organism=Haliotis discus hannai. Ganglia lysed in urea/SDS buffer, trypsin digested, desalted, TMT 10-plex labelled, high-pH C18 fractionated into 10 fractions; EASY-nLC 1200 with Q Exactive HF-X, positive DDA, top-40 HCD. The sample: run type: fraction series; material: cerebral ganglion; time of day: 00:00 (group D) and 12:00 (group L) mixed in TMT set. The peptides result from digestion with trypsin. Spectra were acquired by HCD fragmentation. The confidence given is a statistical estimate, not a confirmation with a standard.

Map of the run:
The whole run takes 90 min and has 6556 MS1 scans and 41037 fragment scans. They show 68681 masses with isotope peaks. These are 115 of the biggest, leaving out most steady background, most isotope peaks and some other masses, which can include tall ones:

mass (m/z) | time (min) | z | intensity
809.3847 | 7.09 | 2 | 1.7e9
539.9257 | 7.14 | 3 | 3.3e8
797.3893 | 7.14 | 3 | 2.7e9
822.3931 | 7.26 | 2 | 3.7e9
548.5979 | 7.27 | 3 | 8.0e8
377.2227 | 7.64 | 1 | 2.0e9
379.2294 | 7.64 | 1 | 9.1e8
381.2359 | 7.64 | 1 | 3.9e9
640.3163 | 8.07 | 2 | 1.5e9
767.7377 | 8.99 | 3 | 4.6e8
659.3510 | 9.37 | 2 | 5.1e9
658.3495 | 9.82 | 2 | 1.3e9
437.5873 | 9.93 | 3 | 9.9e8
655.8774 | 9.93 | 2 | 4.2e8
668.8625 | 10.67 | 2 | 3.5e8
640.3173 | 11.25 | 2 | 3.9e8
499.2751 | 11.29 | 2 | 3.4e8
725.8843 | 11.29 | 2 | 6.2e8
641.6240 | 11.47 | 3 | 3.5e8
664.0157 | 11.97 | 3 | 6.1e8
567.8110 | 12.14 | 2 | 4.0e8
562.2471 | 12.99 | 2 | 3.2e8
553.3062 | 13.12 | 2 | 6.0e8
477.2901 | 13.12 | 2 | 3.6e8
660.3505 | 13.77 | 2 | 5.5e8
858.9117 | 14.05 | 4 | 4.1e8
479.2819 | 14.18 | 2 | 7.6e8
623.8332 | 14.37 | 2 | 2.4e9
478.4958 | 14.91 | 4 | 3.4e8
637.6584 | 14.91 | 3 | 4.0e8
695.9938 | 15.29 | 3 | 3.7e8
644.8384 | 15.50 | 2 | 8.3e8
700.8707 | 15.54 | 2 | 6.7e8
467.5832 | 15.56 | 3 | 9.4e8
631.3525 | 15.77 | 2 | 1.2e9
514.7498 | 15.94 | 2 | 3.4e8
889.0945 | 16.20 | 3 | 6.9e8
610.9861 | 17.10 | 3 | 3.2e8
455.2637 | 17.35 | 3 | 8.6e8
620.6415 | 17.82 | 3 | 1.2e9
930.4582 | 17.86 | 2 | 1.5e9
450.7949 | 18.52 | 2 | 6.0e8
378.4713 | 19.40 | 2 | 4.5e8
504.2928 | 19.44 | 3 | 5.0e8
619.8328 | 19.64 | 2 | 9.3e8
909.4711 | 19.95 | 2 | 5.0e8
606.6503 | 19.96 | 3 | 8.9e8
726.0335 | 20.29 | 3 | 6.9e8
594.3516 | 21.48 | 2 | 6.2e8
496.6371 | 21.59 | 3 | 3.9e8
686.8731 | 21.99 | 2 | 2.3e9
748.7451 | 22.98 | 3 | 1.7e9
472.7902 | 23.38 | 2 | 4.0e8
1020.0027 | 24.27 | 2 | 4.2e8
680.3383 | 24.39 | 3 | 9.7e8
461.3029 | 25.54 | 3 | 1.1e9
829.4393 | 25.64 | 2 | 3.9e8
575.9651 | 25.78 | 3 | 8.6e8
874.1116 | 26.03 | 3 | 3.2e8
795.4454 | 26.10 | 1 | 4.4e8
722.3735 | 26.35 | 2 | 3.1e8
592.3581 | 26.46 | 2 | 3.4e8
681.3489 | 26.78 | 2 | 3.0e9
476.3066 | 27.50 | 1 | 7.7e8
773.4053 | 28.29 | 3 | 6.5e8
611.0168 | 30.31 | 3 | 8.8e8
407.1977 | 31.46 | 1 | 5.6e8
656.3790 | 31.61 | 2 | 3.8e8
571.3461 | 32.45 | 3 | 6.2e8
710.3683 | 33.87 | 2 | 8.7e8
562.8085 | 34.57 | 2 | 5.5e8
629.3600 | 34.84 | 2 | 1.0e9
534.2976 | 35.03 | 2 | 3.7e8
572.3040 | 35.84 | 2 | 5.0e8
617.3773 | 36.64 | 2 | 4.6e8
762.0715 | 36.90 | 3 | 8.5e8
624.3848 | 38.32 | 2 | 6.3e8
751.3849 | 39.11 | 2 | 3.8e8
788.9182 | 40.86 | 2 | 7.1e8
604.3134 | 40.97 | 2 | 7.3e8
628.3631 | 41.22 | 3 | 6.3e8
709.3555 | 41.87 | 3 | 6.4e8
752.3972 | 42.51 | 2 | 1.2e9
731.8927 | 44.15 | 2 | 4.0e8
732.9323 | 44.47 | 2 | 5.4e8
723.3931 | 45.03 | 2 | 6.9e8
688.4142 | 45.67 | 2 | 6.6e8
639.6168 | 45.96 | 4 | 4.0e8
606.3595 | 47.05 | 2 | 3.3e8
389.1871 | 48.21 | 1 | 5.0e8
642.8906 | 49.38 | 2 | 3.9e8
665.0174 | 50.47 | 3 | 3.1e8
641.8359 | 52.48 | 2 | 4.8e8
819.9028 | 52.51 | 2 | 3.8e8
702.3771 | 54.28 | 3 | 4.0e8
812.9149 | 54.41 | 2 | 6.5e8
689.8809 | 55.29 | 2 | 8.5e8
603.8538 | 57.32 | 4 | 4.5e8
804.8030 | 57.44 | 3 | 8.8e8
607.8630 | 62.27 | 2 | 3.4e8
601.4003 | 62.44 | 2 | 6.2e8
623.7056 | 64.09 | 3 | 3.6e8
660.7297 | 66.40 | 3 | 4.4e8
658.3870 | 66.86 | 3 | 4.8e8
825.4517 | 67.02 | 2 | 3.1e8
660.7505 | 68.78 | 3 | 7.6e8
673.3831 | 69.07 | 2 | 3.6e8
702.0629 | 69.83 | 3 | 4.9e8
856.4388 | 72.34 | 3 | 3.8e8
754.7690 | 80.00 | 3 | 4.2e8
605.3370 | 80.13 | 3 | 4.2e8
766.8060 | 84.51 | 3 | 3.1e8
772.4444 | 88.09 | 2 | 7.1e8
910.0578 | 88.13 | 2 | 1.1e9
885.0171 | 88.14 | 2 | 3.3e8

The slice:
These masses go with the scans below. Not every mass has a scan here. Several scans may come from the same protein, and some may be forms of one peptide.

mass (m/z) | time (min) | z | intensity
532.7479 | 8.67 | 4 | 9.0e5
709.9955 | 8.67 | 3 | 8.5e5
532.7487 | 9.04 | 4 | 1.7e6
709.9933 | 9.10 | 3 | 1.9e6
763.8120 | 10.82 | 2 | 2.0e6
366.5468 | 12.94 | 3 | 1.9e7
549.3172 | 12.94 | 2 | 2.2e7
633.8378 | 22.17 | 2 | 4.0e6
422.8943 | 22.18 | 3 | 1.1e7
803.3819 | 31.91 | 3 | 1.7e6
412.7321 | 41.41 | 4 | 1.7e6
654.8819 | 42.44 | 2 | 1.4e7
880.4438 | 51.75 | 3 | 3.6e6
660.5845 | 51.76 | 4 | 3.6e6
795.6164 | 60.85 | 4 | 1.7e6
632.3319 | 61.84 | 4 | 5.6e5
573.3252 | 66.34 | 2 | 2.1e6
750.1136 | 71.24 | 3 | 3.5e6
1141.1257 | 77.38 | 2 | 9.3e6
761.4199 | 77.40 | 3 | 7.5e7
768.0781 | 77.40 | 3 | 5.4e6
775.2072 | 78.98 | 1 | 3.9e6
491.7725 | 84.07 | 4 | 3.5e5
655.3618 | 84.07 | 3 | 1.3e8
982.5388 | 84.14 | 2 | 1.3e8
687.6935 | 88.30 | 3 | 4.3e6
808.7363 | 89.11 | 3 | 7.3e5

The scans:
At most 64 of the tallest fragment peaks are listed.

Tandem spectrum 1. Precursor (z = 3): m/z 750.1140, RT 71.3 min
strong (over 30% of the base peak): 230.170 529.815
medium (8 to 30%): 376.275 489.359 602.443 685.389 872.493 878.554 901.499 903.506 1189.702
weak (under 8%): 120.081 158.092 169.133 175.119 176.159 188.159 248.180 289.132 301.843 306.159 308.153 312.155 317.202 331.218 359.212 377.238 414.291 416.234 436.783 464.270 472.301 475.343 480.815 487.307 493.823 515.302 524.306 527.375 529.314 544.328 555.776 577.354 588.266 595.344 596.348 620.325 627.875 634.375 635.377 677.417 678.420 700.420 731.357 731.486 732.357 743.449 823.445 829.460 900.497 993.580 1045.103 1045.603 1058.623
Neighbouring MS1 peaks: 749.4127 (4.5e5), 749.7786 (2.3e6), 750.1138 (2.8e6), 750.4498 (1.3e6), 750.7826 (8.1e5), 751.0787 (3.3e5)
Likeliest peptide: [+229.1629]-EGVK[+229.1629]ADPVDFELLK[+229.1629] via the M+1 peak
Chance of being right: 0.99
Close rivals: n/a
Labelled peaks: 120.081: imm. F, 230.170: cleaved tag, 312.155: internal DPV, 331.218: a(1)+, 359.212: b(1)+, 376.275: y(1)+, 416.234: b(2)+, 436.783: b(4)++, 472.301: b(5)++, 487.307: a(3)+, 489.359: y(2)+, 515.302: b(3)+, 529.815: b(6)++, 544.328: internal K[+229.1629]AD, 588.266: internal PVDFE, 602.443: y(3)+, 627.875: b(8)++, 685.389: b(9)++, 731.486: y(4)+, 823.445: b(11)++, 878.554: y(5)+, 993.580: y(6)+, 1058.623: b(6)+, 1189.702: y(8)+

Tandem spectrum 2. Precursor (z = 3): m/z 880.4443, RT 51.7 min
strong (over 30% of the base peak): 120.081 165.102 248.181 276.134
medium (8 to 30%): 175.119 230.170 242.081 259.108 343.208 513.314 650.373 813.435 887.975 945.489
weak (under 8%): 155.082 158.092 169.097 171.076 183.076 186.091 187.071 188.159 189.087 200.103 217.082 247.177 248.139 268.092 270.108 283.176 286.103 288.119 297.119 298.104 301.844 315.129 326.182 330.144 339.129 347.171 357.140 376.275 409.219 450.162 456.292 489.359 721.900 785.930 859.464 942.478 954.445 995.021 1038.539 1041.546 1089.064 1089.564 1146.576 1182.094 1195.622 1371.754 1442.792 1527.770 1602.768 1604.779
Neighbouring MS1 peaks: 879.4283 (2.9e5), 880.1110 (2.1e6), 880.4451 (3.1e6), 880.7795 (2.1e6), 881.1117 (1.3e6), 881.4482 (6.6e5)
Likeliest peptide: [+229.1629]-FQADTSVDGFQATVEYHGLPAR via the M+1 peak
Chance of being right: 0.90
Close rivals: n/a
Labelled peaks: 120.081: imm. F, 158.092: y(1)-NH3+, 175.119: y(1)+, 230.170: cleaved tag, 270.108: internal ADT-H2O, 288.119: internal ADT, 315.129: internal QAD, 326.182: y(3)-NH3+, 343.208: y(3)+, 347.171: internal FQA, 456.292: y(4)+, 513.314: y(5)+, 650.373: y(6)+, 813.435: y(7)+, 942.478: y(8)+, 1041.546: y(9)+, 1195.622: y(11)-H2O+, 1527.770: y(14)-H2O+

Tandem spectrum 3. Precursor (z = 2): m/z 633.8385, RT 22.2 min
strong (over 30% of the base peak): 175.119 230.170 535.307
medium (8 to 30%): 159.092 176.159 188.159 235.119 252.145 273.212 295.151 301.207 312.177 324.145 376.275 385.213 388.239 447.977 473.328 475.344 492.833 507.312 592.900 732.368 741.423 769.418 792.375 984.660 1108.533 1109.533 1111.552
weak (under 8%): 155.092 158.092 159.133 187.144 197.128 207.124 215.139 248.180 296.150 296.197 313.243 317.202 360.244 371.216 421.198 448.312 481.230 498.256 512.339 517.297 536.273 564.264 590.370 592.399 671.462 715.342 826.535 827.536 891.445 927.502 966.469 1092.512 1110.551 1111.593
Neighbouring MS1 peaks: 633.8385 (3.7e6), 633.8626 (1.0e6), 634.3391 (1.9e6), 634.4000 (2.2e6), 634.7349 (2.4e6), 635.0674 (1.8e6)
Likeliest peptide: [+229.1629]-ASFPHWHR
Chance of being right: 0.99
Close rivals: n/a
Labelled peaks: 158.092: y(1)-NH3+, 159.092: imm. W, 175.119: y(1)+, 230.170: cleaved tag, 273.212: a(1)+, 295.151: y(2)-NH3+, 301.207: b(1)+, 312.177: y(2)+, 360.244: a(2)+, 385.213: b(5)++, 388.239: b(2)+, 421.198: internal PHW, 481.230: y(3)-NH3+, 498.256: y(3)+, 507.312: a(3)+, 517.297: b(3)-H2O+, 535.307: b(3)+, 715.342: y(5)-NH3+, 732.368: y(5)+, 741.423: a(5)+, 769.418: b(5)+, 966.469: y(7)+

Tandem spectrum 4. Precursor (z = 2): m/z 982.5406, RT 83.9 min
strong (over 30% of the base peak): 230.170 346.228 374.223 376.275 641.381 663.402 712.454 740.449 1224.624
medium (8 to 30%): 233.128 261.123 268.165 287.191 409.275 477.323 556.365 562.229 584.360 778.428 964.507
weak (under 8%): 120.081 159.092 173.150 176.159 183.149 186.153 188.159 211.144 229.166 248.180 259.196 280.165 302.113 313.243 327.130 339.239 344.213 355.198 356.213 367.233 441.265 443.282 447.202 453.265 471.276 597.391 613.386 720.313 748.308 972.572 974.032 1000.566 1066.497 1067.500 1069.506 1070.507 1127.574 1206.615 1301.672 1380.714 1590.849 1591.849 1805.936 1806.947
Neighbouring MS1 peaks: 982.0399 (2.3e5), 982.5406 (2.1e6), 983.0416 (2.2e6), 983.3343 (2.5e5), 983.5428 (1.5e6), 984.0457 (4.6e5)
Likeliest peptide: [+229.1629]-GSPIGVPYWDWTK[+229.1629]
Chance of being right: 0.99
Close rivals: n/a
Labelled peaks: 159.092: imm. W, 183.149: internal PI-CO, 211.144: internal PI, 230.170: cleaved tag, 233.128: internal PY-CO, 259.196: a(1)+, 261.123: internal PY, 268.165: internal PIG, 287.191: b(1)+, 302.113: internal WD, 346.228: a(2)+, 355.198: internal SPIG, 356.213: b(2)-H2O+, 367.233: internal PIGV, 374.223: b(2)+, 376.275: y(1)+, 443.282: a(3)+, 447.202: internal PYW, 453.265: b(3)-H2O+, 471.276: b(3)+, 477.323: y(2)+, 556.365: a(4)+, 562.229: internal PYWD, 584.360: b(4)+, 613.386: a(5)+, 641.381: b(5)+, 663.402: y(3)+, 712.454: a(6)+, 740.449: b(6)+, 748.308: internal PYWDW, 778.428: y(4)+, 964.507: y(5)+, 972.572: a(8)+, 974.032: precursor-NH3++, 1000.566: b(8)+, 1127.574: y(6)+, 1206.615: y(7)-H2O+, 1224.624: y(7)+, 1301.672: b(10)+, 1380.714: y(9)+, 1590.849: y(11)+, 1591.849: y(11)+ iso1

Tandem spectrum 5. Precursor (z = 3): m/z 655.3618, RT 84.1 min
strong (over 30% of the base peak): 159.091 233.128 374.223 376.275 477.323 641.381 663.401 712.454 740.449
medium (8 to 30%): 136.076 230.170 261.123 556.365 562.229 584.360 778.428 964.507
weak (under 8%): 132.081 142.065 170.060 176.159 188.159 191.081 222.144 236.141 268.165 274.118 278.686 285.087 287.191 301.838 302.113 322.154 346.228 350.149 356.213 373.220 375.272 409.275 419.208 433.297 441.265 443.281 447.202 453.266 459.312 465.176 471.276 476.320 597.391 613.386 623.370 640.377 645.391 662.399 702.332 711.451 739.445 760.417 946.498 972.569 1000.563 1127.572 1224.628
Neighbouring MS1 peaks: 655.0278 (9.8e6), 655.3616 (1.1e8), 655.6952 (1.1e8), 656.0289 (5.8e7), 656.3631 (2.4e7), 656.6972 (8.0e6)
Same neutral mass as scan 4, in a different charge state and at about the same time. Recurring here: that scan's b(8)+, y(1)+, y(2)+, y(3)+, y(4)+, y(5)+, y(6)+ and y(7)+.
Likeliest peptide: [+229.1629]-GSPIGVPYWDWTK[+229.1629]
Chance of being right: 0.99
Close rivals: n/a
Labelled peaks: 136.076: imm. Y, 159.091: imm. W, 230.170: cleaved tag, 233.128: internal PY-CO, 261.123: internal PY, 268.165: internal PIG, 274.118: internal WD-CO, 287.191: b(1)+, 302.113: internal WD, 322.154: internal YW-CO, 346.228: a(2)+, 350.149: internal YW, 356.213: b(2)-H2O+, 374.223: b(2)+, 376.275: y(1)+, 443.281: a(3)+, 447.202: internal PYW, 453.266: b(3)-H2O+, 459.312: y(2)-H2O+, 465.176: internal YWD, 471.276: b(3)+, 477.323: y(2)+, 556.365: a(4)+, 562.229: internal PYWD, 584.360: b(4)+, 613.386: a(5)+, 623.370: b(5)-H2O+, 641.381: b(5)+, 645.391: y(3)-H2O+, 663.401: y(3)+, 712.454: a(6)+, 740.449: b(6)+, 760.417: y(4)-H2O+, 778.428: y(4)+, 946.498: y(5)-H2O+, 964.507: y(5)+, 972.569: a(8)+, 1000.563: b(8)+, 1127.572: y(6)+, 1224.628: y(7)+

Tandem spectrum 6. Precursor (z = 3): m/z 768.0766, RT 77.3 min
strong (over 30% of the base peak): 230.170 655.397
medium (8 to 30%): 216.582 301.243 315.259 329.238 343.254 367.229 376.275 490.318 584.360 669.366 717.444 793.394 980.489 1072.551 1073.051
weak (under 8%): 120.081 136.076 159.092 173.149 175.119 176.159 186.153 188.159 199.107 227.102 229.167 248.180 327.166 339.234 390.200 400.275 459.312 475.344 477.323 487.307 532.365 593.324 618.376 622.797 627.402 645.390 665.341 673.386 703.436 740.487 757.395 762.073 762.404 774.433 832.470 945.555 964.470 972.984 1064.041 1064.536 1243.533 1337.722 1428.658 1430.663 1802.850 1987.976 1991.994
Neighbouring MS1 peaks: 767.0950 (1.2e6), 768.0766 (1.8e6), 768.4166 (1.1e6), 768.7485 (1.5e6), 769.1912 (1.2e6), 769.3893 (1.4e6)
Likeliest peptide: no confident match

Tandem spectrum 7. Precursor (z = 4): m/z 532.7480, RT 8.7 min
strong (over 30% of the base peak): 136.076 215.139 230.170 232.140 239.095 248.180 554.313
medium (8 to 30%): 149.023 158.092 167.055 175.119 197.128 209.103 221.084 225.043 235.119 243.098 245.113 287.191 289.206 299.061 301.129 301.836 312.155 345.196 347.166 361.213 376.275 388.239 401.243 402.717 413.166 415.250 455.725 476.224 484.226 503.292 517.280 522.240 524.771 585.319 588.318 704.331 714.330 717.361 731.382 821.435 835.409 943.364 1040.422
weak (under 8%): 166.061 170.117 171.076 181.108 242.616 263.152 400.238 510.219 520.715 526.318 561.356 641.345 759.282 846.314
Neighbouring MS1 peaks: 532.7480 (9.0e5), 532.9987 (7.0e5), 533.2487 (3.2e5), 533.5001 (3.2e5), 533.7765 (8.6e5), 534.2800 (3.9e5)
Likeliest peptide: [+229.1629]-EISAYHASPPSC[+57.0215]DHN[+0.9840]GR
Chance of being right: 0.99
Close rivals: n/a
Labelled peaks: 136.076: imm. Y, 158.092: y(1)-NH3+, 175.119: y(1)+, 230.170: cleaved tag, 232.140: y(2)+, 242.616: y(4)++, 347.166: y(3)+, 484.226: y(4)+, 520.715: y(9)++, 759.282: y(6)+, 846.314: y(7)+, 943.364: y(8)+, 1040.422: y(9)+

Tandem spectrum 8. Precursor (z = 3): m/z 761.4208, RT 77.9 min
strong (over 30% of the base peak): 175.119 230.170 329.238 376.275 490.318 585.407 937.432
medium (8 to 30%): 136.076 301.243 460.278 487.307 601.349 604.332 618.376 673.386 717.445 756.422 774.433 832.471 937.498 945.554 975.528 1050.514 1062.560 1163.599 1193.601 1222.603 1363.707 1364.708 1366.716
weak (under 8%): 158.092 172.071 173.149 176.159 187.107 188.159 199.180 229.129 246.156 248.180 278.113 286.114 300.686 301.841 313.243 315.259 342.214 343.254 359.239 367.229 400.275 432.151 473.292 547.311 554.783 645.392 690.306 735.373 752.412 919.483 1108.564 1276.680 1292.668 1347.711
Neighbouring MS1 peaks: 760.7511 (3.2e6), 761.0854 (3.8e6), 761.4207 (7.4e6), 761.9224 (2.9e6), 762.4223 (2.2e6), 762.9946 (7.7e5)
Likeliest peptide: [+229.1629]-IGSWTYNGNILDVQNK[+229.1629] via the M+2 peak
Chance of being right: 0.99
Close rivals: n/a
Labelled peaks: 136.076: imm. Y, 230.170: cleaved tag, 286.114: internal NGN, 315.259: a(1)+, 343.254: b(1)+, 376.275: y(1)+, 400.275: b(2)+, 473.292: y(2)-NH3+, 487.307: b(3)+, 490.318: y(2)+, 601.349: y(3)-NH3+, 618.376: y(3)+, 645.392: a(4)+, 673.386: b(4)+, 717.445: y(4)+, 756.422: b(5)-H2O+, 774.433: b(5)+, 832.471: y(5)+, 919.483: b(6)-H2O+, 937.498: b(6)+, 945.554: y(6)+, 1108.564: b(8)+, 1222.603: b(9)+

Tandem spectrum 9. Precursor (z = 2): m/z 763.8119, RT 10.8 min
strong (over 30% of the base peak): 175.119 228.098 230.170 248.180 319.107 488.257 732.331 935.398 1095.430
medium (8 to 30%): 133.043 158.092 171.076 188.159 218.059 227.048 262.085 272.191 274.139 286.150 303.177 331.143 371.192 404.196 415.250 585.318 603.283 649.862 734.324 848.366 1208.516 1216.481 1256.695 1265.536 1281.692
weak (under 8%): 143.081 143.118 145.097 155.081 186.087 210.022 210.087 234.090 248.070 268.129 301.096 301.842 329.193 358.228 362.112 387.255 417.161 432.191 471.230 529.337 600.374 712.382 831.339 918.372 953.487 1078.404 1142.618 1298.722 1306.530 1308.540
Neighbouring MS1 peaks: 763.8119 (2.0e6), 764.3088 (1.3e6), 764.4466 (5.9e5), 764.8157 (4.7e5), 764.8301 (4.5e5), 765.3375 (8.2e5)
Likeliest peptide: TC[+57.0215]GLC[+57.0215]SNMDGQQR
Chance of being right: 0.99
Close rivals: n/a
Labelled peaks: 133.043: imm. C(cam), 158.092: y(1)-NH3+, 175.119: y(1)+, 186.087: internal GQ, 218.059: internal C[+57.0215]G, 234.090: a(2)+, 248.070: internal C[+57.0215]S, 262.085: b(2)+, 286.150: y(2)-NH3+, 301.096: b(3)-H2O+, 303.177: y(2)+, 319.107: b(3)+, 331.143: internal C[+57.0215]GL, 362.112: internal C[+57.0215]SN, 404.196: a(4)+, 432.191: b(4)+, 471.230: y(4)-NH3+, 488.257: y(4)+, 603.283: y(5)+, 734.324: y(6)+, 831.339: y(7)-NH3+, 848.366: y(7)+, 918.372: y(8)-NH3+, 935.398: y(8)+, 1078.404: y(9)-NH3+, 1095.430: y(9)+, 1208.516: y(10)+, 1265.536: y(11)+

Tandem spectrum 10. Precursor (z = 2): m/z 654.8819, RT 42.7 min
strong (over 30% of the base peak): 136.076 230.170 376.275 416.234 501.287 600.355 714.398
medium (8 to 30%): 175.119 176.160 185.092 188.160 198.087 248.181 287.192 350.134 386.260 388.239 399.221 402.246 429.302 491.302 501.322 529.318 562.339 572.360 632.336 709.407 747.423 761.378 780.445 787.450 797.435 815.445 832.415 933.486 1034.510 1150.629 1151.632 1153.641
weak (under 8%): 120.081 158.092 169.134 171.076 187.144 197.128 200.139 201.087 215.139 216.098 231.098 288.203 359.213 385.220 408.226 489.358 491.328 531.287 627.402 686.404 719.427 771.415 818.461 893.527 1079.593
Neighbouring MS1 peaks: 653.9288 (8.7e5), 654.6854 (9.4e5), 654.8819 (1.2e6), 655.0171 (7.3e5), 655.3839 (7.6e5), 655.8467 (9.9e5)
Likeliest peptide: [+229.1629]-GEIAFAN[+0.9840]K[+229.1629]
Chance of being right: 0.99
Close rivals: n/a
Labelled peaks: 120.081: imm. F, 230.170: cleaved tag, 287.192: b(1)+, 376.275: y(1)+, 388.239: a(2)+, 416.234: b(2)+, 491.302: y(2)+, 501.322: a(3)+, 529.318: b(3)+, 562.339: y(3)+, 572.360: a(4)+, 600.355: b(4)+, 709.407: y(4)+, 719.427: a(5)+, 747.423: b(5)+, 780.445: y(5)+, 818.461: b(6)+, 893.527: y(6)+, 933.486: b(7)+

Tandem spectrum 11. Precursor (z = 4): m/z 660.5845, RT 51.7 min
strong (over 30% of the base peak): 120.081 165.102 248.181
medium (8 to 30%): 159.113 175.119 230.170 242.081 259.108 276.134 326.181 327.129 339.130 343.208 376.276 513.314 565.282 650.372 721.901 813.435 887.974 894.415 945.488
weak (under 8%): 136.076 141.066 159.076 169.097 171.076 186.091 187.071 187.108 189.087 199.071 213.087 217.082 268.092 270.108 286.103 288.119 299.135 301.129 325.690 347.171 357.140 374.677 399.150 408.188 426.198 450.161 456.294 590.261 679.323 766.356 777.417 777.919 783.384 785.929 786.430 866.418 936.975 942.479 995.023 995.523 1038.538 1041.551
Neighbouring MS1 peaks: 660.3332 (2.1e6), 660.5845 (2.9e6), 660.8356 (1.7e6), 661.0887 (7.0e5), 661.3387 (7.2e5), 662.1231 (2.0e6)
Likeliest peptide: [+229.1629]-FQADTSVDGFQATVEYHGLPAR via the M+1 peak
Chance of being right: 0.90
Close rivals: n/a
Labelled peaks: 120.081: imm. F, 136.076: imm. Y, 175.119: y(1)+, 230.170: cleaved tag, 270.108: internal ADT-H2O, 288.119: internal ADT, 325.690: y(6)++, 326.181: y(3)-NH3+, 343.208: y(3)+, 347.171: internal FQA, 456.294: y(4)+, 513.314: y(5)+, 650.372: y(6)+, 813.435: y(7)+, 942.479: y(8)+, 1041.551: y(9)+

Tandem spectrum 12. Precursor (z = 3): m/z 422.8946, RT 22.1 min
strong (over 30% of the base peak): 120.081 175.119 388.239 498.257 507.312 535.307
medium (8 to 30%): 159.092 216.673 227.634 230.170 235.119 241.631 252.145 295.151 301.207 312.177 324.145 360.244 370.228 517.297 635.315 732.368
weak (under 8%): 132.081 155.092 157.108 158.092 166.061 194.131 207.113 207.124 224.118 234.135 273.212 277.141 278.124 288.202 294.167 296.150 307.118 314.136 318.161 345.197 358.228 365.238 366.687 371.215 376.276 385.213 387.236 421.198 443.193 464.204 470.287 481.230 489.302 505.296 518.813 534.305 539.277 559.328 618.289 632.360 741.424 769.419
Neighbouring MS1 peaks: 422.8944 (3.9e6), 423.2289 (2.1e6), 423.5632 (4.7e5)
Same neutral mass as scan 3, at another charge and at about the same time. Shared peaks include that scan's b(2)+, b(3)+, b(5)+, b(5)++, y(1)+, y(2)+, y(3)+ and y(5)+.
Likeliest peptide: [+229.1629]-ASFPHWHR
Chance of being right: 0.99
Close rivals: n/a
Labelled peaks: 120.081: imm. F, 157.108: y(1)-H2O+, 158.092: y(1)-NH3+, 159.092: imm. W, 175.119: y(1)+, 207.124: internal PH-CO, 230.170: cleaved tag, 235.119: internal PH, 273.212: a(1)+, 294.167: y(2)-H2O+, 295.151: y(2)-NH3+, 296.150: internal HW-CO, 301.207: b(1)+, 312.177: y(2)+, 318.161: y(4)++, 324.145: internal HW, 360.244: a(2)+, 366.687: y(5)++, 370.228: b(2)-H2O+, 385.213: b(5)++, 388.239: b(2)+, 421.198: internal PHW, 481.230: y(3)-NH3+, 498.257: y(3)+, 507.312: a(3)+, 517.297: b(3)-H2O+, 535.307: b(3)+, 618.289: y(4)-NH3+, 632.360: b(4)+, 635.315: y(4)+, 732.368: y(5)+, 741.424: a(5)+, 769.419: b(5)+

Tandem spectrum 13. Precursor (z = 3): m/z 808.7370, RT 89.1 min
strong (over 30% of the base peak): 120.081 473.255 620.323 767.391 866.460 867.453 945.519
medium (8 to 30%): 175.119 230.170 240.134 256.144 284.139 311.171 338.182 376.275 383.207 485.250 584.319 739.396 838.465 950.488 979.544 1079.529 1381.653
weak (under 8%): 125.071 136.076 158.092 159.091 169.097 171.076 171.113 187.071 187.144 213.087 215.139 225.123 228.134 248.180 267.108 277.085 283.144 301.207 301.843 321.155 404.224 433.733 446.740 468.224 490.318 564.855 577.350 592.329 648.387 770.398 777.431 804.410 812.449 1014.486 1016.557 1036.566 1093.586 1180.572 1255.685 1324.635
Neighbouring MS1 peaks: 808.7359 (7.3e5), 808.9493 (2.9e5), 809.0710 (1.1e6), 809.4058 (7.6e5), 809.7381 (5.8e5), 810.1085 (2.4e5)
Likeliest peptide: [+229.1629]-AGDFFVLGGSTEM[+15.9949]PWVFYR
Chance of being right: 0.99
Close rivals: n/a
Labelled peaks: 120.081: imm. F, 136.076: imm. Y, 158.092: y(1)-NH3+, 159.091: imm. W, 171.113: internal LG, 175.119: y(1)+, 228.134: internal LGG, 230.170: cleaved tag, 256.144: internal PW-CO, 277.085: internal EM[+15.9949], 284.139: internal PW, 301.207: b(1)+, 321.155: y(2)-NH3+, 338.182: y(2)+, 383.207: internal PWV, 468.224: y(3)-NH3+, 473.255: b(3)+, 485.250: y(3)+, 584.319: y(4)+, 592.329: a(4)+, 620.323: b(4)+, 739.396: a(5)+, 767.391: b(5)+, 770.398: y(5)+, 838.465: a(6)+, 866.460: b(6)+, 867.453: y(6)+, 950.488: y(7)-CH4SO+, 979.544: b(7)+, 1014.486: y(7)+, 1036.566: b(8)+, 1079.529: y(8)-CH4SO+, 1093.586: b(9)+, 1180.572: y(9)-CH4SO+, 1324.635: y(11)-CH4SO+, 1381.653: y(12)-CH4SO+

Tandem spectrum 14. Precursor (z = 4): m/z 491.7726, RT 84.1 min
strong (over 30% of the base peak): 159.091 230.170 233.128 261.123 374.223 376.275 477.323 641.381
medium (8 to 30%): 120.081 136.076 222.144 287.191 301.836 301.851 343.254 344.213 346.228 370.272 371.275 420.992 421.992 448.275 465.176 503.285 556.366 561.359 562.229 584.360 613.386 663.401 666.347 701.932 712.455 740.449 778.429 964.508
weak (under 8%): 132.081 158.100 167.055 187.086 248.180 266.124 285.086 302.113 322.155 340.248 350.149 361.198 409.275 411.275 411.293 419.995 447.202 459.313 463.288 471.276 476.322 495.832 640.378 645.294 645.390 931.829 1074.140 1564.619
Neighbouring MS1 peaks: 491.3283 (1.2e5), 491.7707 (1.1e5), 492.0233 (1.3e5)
Same neutral mass as scan 5, at another charge and at about the same time. Shared peaks include scan 5's b(4)+, b(5)+, b(6)+, y(1)+, y(2)+, y(3)+, y(4)+ and y(5)+.
Likeliest peptide: [+229.1629]-GSPIGVPYWDWTK[+229.1629]
Chance of being right: 0.99
Close rivals: n/a
Labelled peaks: 136.076: imm. Y, 159.091: imm. W, 230.170: cleaved tag, 233.128: internal PY-CO, 261.123: internal PY, 287.191: b(1)+, 302.113: internal WD, 322.155: internal YW-CO, 346.228: a(2)+, 350.149: internal YW, 374.223: b(2)+, 376.275: y(1)+, 447.202: internal PYW, 459.313: y(2)-H2O+, 465.176: internal YWD, 471.276: b(3)+, 477.323: y(2)+, 556.366: a(4)+, 562.229: internal PYWD, 584.360: b(4)+, 613.386: a(5)+, 641.381: b(5)+, 645.390: y(3)-H2O+, 663.401: y(3)+, 712.455: a(6)+, 740.449: b(6)+, 778.429: y(4)+, 964.508: y(5)+

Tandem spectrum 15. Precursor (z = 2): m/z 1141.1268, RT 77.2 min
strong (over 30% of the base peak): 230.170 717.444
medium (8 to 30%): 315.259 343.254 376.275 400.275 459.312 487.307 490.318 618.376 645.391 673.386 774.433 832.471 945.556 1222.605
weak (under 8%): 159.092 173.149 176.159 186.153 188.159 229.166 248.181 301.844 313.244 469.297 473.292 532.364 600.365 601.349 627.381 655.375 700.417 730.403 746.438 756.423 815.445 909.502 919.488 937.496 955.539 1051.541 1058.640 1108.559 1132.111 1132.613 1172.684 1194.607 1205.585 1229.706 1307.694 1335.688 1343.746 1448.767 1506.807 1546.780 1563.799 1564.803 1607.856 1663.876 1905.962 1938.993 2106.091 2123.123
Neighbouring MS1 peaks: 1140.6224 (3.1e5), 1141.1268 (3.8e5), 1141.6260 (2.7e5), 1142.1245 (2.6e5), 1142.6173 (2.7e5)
Likeliest peptide: [+229.1629]-IGSWTYNGNILDVQNK[+229.1629] via the M+1 peak
Chance of being right: 0.99
Close rivals: n/a
Labelled peaks: 159.092: imm. W, 230.170: cleaved tag, 315.259: a(1)+, 343.254: b(1)+, 376.275: y(1)+, 400.275: b(2)+, 459.312: a(3)+, 469.297: b(3)-H2O+, 473.292: y(2)-NH3+, 487.307: b(3)+, 490.318: y(2)+, 600.365: y(3)-H2O+, 601.349: y(3)-NH3+, 618.376: y(3)+, 645.391: a(4)+, 655.375: b(4)-H2O+, 673.386: b(4)+, 700.417: y(4)-NH3+, 717.444: y(4)+, 746.438: a(5)+, 756.423: b(5)-H2O+, 774.433: b(5)+, 815.445: y(5)-NH3+, 832.471: y(5)+, 909.502: a(6)+, 919.488: b(6)-H2O+, 937.496: b(6)+, 945.556: y(6)+, 1051.541: b(7)+, 1058.640: y(7)+, 1108.559: b(8)+, 1132.111: precursor-NH3++, 1132.613: precursor-NH3++ iso1, 1172.684: y(8)+, 1194.607: a(9)+, 1205.585: b(9)-NH3+, 1222.605: b(9)+, 1229.706: y(9)+, 1307.694: a(10)+, 1335.688: b(10)+, 1343.746: y(10)+, 1448.767: b(11)+, 1506.807: y(11)+, 1546.780: b(12)-NH3+, 1563.799: b(12)+, 1564.803: b(12)+ iso1, 1607.856: y(12)+

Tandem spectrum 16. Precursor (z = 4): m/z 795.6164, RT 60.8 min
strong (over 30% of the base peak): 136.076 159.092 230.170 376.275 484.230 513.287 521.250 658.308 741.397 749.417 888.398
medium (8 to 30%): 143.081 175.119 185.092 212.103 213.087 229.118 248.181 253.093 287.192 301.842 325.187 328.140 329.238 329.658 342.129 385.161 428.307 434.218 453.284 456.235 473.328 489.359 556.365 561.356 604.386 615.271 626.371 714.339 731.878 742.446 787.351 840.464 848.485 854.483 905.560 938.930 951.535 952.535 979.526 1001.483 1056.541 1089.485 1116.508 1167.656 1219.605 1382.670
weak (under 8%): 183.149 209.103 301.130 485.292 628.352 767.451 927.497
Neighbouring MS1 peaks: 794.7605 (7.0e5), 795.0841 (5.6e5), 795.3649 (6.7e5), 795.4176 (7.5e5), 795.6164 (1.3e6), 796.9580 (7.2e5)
Likeliest peptide: [+229.1629]-GPEIDVSEYYHDNQWDITEHSMQR via the M+1 peak
Chance of being right: 0.99
Close rivals: n/a
Labelled peaks: 136.076: imm. Y, 159.092: imm. W, 175.119: y(1)+, 229.118: internal ID, 230.170: cleaved tag, 253.093: internal HD, 287.192: b(1)+, 301.130: internal YH, 329.658: y(5)++, 434.218: y(3)+, 485.292: a(3)+, 513.287: b(3)+, 521.250: y(4)+, 626.371: b(4)+, 658.308: y(5)+, 741.397: b(5)+, 787.351: y(6)+, 840.464: b(6)+, 888.398: y(7)+, 927.497: b(7)+, 938.930: b(14)++, 1001.483: y(8)+, 1056.541: b(8)+, 1089.485: b(16)++, 1116.508: y(9)+, 1219.605: b(9)+, 1382.670: b(10)+

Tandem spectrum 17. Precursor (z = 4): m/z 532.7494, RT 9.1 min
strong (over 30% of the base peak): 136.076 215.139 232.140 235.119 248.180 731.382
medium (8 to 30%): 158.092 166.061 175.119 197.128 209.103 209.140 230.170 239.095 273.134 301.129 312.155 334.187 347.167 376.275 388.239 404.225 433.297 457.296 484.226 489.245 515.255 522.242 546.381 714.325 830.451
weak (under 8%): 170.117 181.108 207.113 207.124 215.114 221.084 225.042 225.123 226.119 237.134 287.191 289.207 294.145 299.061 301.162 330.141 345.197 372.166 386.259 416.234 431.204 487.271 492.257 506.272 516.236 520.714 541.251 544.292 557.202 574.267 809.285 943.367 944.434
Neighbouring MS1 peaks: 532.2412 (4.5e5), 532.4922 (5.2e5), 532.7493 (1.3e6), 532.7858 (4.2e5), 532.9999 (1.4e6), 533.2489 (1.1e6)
The same precursor as scan 7 and at about the same time. Recurring here: scan 7's y(1)+, y(2)+, y(3)+, y(4)+, y(8)+ and y(9)++.
Likeliest peptide: [+229.1629]-EISAYHASPPSC[+57.0215]DHN[+0.9840]GR
Chance of being right: 0.85
Close rivals: n/a
Labelled peaks: 136.076: imm. Y, 158.092: y(1)-NH3+, 175.119: y(1)+, 215.114: y(2)-NH3+, 230.170: cleaved tag, 232.140: y(2)+, 330.141: y(3)-NH3+, 347.167: y(3)+, 372.166: internal AYH, 484.226: y(4)+, 492.257: b(7)-H2O++, 520.714: y(9)++, 557.202: internal PPSC[+57.0215]D, 943.367: y(8)+

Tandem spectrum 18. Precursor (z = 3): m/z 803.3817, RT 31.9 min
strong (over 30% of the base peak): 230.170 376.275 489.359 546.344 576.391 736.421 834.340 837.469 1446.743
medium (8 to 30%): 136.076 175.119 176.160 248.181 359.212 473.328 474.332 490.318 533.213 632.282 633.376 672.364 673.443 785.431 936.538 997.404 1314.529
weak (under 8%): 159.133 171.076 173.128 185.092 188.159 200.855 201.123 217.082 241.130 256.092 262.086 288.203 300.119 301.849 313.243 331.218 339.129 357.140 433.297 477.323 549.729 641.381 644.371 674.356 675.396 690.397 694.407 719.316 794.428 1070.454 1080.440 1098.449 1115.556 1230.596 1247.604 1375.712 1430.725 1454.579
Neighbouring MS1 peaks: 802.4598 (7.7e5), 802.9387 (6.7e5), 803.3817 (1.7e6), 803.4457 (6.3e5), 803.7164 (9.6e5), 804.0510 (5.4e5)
Likeliest peptide: [+229.1629]-C[+57.0215]DVN[+0.9840]N[+0.9840]YTTDGTVTC[+57.0215]SLK[+229.1629]
Chance of being right: 0.95
Close rivals: n/a
Labelled peaks: 136.076: imm. Y, 173.128: internal TV-CO, 201.123: internal TV, 217.082: internal TD, 230.170: cleaved tag, 262.086: internal TC[+57.0215], 376.275: y(1)+, 489.359: y(2)+, 576.391: y(3)+, 719.316: b(4)+, 736.421: y(4)+, 837.469: y(5)+, 936.538: y(6)+, 997.404: b(6)+, 1080.440: b(7)-H2O+, 1098.449: b(7)+, 1314.529: b(9)+, 1454.579: b(11)-H2O+

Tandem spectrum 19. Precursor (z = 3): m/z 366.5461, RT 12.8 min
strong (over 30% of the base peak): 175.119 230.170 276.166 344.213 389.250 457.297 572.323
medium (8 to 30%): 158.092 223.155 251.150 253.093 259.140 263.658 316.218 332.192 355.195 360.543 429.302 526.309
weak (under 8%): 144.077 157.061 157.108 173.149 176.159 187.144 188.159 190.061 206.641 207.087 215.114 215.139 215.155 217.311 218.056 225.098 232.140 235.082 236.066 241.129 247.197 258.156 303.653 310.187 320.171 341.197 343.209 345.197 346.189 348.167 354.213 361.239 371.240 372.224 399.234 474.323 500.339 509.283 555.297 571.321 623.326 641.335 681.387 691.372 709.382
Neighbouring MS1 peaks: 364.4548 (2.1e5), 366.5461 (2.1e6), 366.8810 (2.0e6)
Likeliest peptide: [+229.1629]-NIN[+0.9840]HLTR
Chance of being right: 0.99
Close rivals: n/a
Labelled peaks: 157.108: y(1)-H2O+, 158.092: y(1)-NH3+, 175.119: y(1)+, 187.144: internal LT-CO, 215.139: internal LT, 223.155: internal HL-CO, 225.098: internal N[+0.9840]H-CO, 230.170: cleaved tag, 251.150: internal HL, 253.093: internal N[+0.9840]H, 258.156: y(2)-H2O+, 259.140: y(2)-NH3+, 263.658: y(4)++, 276.166: y(2)+, 316.218: a(1)+, 344.213: b(1)+, 346.189: b(4)-H2O++, 355.195: b(4)++, 360.543: precursor-H2O+++, 371.240: y(3)-H2O+, 372.224: y(3)-NH3+, 389.250: y(3)+, 429.302: a(2)+, 457.297: b(2)+, 509.283: y(4)-NH3+, 526.309: y(4)+, 555.297: b(3)-NH3+, 572.323: b(3)+, 623.326: y(5)-H2O+, 641.335: y(5)+, 681.387: a(4)+, 691.372: b(4)-H2O+, 709.382: b(4)+

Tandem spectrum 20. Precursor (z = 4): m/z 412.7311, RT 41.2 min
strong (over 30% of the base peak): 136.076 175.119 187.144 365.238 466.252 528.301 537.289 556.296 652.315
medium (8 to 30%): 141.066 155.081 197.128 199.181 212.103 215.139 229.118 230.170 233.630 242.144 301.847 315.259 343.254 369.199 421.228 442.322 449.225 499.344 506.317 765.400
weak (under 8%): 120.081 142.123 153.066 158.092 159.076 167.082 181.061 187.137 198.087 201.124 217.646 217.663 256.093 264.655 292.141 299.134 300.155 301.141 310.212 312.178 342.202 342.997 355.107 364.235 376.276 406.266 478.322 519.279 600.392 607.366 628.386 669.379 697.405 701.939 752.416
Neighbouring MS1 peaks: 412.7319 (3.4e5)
Likeliest peptide: [+229.1629]-YYITIIDAPGHR
Chance of being right: 0.99
Close rivals: n/a
Labelled peaks: 136.076: imm. Y, 155.081: internal PG, 158.092: y(1)-NH3+, 175.119: y(1)+, 187.144: internal IT-CO, 197.128: internal IT-H2O, 201.124: internal ID-CO, 215.139: internal IT, 229.118: internal ID, 230.170: cleaved tag, 233.630: y(4)++, 292.141: internal PGH, 300.155: internal IDA, 312.178: y(2)+, 342.202: internal IID, 365.238: a(1)+, 369.199: y(3)+, 449.225: y(4)-NH3+, 466.252: y(4)+, 528.301: a(2)+, 537.289: y(5)+, 556.296: b(2)+, 652.315: y(6)+, 669.379: b(3)+, 752.416: b(4)-H2O+, 765.400: y(7)+

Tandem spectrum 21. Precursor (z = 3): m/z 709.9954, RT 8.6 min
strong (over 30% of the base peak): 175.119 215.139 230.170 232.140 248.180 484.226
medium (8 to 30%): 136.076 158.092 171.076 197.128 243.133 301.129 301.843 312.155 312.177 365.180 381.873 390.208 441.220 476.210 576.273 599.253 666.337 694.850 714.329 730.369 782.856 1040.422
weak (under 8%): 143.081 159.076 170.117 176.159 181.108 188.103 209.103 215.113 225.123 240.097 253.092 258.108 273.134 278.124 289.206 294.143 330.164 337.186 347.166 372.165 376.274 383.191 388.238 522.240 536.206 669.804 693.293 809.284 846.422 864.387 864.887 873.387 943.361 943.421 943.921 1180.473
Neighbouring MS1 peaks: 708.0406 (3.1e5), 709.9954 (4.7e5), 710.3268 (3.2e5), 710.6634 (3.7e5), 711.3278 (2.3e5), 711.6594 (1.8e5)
Same neutral mass as scan 7, at another charge and at about the same time. Shared peaks include scan 7's y(1)+, y(2)+, y(3)+, y(4)+, y(8)+ and y(9)+.
Likeliest peptide: [+229.1629]-EISAYHASPPSC[+57.0215]DHN[+0.9840]GR
Chance of being right: 0.80
Close rivals: n/a
Labelled peaks: 136.076: imm. Y, 158.092: y(1)-NH3+, 175.119: y(1)+, 215.113: y(2)-NH3+, 230.170: cleaved tag, 232.140: y(2)+, 347.166: y(3)+, 372.165: internal AYH, 484.226: y(4)+, 599.253: y(5)+, 943.361: y(8)+, 1040.422: y(9)+, 1180.473: y(11)-H2O+

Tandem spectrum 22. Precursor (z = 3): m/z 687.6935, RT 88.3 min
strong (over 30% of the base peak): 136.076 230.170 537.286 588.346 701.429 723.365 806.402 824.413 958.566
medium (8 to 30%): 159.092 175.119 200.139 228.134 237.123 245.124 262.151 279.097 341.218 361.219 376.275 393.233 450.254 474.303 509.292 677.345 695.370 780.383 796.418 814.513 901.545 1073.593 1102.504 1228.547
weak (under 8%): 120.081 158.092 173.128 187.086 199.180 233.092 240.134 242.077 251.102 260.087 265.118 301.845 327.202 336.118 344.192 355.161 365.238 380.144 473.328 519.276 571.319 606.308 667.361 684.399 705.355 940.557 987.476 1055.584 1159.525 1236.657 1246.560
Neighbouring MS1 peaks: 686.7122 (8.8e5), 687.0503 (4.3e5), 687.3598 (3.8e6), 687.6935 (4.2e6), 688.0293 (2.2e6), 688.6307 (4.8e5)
Likeliest peptide: [+229.1629]-YGSWTYDGSLLNLVSR via the M+1 peak
Chance of being right: 0.99
Close rivals: n/a
Labelled peaks: 136.076: imm. Y, 158.092: y(1)-NH3+, 159.092: imm. W, 175.119: y(1)+, 200.139: internal LN-CO, 228.134: internal LN, 230.170: cleaved tag, 237.123: internal TY-CO, 242.077: internal DGS-H2O, 245.124: y(2)-NH3+, 251.102: internal YD-CO, 260.087: internal DGS, 262.151: y(2)+, 265.118: internal TY, 279.097: internal YD, 327.202: internal NLV, 336.118: internal YDG, 341.218: internal LLN, 344.192: y(3)-NH3+, 361.219: y(3)+, 365.238: a(1)+, 380.144: internal TYD, 393.233: b(1)+, 450.254: b(2)+, 474.303: y(4)+, 509.292: a(3)+, 519.276: b(3)-H2O+, 537.286: b(3)+, 571.319: y(5)-NH3+, 588.346: y(5)+, 684.399: y(6)-NH3+, 695.370: a(4)+, 701.429: y(6)+, 705.355: b(4)-H2O+, 723.365: b(4)+, 796.418: a(5)+, 806.402: b(5)-H2O+, 814.513: y(7)+, 824.413: b(5)+, 901.545: y(8)+, 940.557: y(9)-H2O+, 958.566: y(9)+, 987.476: b(6)+, 1055.584: y(10)-H2O+, 1073.593: y(10)+, 1102.504: b(7)+, 1159.525: b(8)+, 1228.547: b(9)-H2O+, 1236.657: y(11)+, 1246.560: b(9)+

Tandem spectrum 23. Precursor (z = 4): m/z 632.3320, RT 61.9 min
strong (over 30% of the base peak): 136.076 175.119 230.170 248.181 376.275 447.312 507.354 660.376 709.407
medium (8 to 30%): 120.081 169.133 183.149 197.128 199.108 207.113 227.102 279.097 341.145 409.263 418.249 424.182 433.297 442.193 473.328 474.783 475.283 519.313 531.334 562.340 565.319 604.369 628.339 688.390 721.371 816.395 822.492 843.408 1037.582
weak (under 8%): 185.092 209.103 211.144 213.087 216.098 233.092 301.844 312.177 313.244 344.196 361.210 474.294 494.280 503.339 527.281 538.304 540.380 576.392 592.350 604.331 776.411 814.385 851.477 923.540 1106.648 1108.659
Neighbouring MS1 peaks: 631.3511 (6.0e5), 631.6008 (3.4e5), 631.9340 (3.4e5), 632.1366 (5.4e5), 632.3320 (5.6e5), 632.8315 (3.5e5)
Likeliest peptide: no reliable match

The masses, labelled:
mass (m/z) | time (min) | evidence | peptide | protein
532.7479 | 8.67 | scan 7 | [+229.1629]-EISAYHASPPSC[+57.0215]DHN[+0.9840]GR | Hemocyanin type 1 (A0A7R6RYX0)
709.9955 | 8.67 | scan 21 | [+229.1629]-EISAYHASPPSC[+57.0215]DHN[+0.9840]GR (uncertain) | Hemocyanin type 1 (A0A7R6RYX0), if the peptide is right
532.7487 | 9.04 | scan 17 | [+229.1629]-EISAYHASPPSC[+57.0215]DHN[+0.9840]GR | Hemocyanin type 1 (A0A7R6RYX0)
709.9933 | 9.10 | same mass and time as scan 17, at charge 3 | [+229.1629]-EISAYHASPPSC[+57.0215]DHN[+0.9840]GR | Hemocyanin type 1 (A0A7R6RYX0)
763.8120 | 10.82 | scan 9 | TC[+57.0215]GLC[+57.0215]SNMDGQQR | Vitellogenin (A9ZQ48)
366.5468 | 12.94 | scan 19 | [+229.1629]-NIN[+0.9840]HLTR | Hemocyanin type 1 (A0A7R6RYX0)
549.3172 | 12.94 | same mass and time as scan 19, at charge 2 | [+229.1629]-NIN[+0.9840]HLTR | Hemocyanin type 1 (A0A7R6RYX0)
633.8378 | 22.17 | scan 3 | [+229.1629]-ASFPHWHR | Hemocyanin type 1 (A0A7R6RYX0)
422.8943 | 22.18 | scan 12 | [+229.1629]-ASFPHWHR | Hemocyanin type 1 (A0A7R6RYX0)
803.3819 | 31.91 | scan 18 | [+229.1629]-C[+57.0215]DVN[+0.9840]N[+0.9840]YTTDGTVTC[+57.0215]SLK[+229.1629] | Acetylcholine binding protein 1 (B5KGU8)
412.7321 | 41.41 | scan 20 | [+229.1629]-YYITIIDAPGHR | EF1A
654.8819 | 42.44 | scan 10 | [+229.1629]-GEIAFAN[+0.9840]K[+229.1629] | Hemocyanin type 1 (A0A7R6RYX0)
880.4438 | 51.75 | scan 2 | [+229.1629]-FQADTSVDGFQATVEYHGLPAR via the M+1 peak | Hemocyanin type 1 (A0A7R6RYX0)
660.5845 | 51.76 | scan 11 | [+229.1629]-FQADTSVDGFQATVEYHGLPAR via the M+1 peak | Hemocyanin type 1 (A0A7R6RYX0)
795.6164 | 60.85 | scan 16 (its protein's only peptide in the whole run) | [+229.1629]-GPEIDVSEYYHDNQWDITEHSMQR via the M+1 peak | Acetylcholine binding protein 2 (B3SNJ8) (rests on one peptide)
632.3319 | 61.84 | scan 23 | unassigned | -
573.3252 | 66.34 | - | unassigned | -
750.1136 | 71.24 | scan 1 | [+229.1629]-EGVK[+229.1629]ADPVDFELLK[+229.1629] via the M+1 peak | S6K
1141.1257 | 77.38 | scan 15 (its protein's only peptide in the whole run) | [+229.1629]-IGSWTYNGNILDVQNK[+229.1629] via the M+1 peak | Acetylcholine binding protein 2 (B3SNJ8) (rests on one peptide)
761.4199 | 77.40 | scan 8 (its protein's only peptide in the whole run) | [+229.1629]-IGSWTYNGNILDVQNK[+229.1629] via the M+2 peak | Acetylcholine binding protein 2 (B3SNJ8) (rests on one peptide)
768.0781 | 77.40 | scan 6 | unassigned | -
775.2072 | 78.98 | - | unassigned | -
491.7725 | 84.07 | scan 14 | [+229.1629]-GSPIGVPYWDWTK[+229.1629] | Hemocyanin type 1 (A0A7R6RYX0)
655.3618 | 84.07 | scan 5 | [+229.1629]-GSPIGVPYWDWTK[+229.1629] | Hemocyanin type 1 (A0A7R6RYX0)
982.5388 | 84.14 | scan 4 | [+229.1629]-GSPIGVPYWDWTK[+229.1629] | Hemocyanin type 1 (A0A7R6RYX0)
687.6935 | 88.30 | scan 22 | [+229.1629]-YGSWTYDGSLLNLVSR via the M+1 peak | Acetylcholine binding protein 1 (B5KGU8)
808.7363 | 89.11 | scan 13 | [+229.1629]-AGDFFVLGGSTEM[+15.9949]PWVFYR | Hemocyanin type 1 (A0A7R6RYX0)

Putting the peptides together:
- Scans 2, 3, 4, 5, 7, 10, 11, 12, 13, 14, 17 and 19: 7 peptides of Hemocyanin type 1 (A0A7R6RYX0, Haliotis discus). These scans cover residues 54-70, 143-150, 355-373, 444-450, 463-484, 502-509 and 523-535 of its 3420 residues. Scan 21 may belong here too.
- Scans 8, 15 and 16: 2 peptides of Acetylcholine binding protein 2 (B3SNJ8, Haliotis discus). These scans cover residues 166-205 of its 240 residues.
- Scans 18 and 22: 2 peptides of Acetylcholine binding protein 1 (B5KGU8, Haliotis discus). These scans cover residues 142-174 of its 234 residues.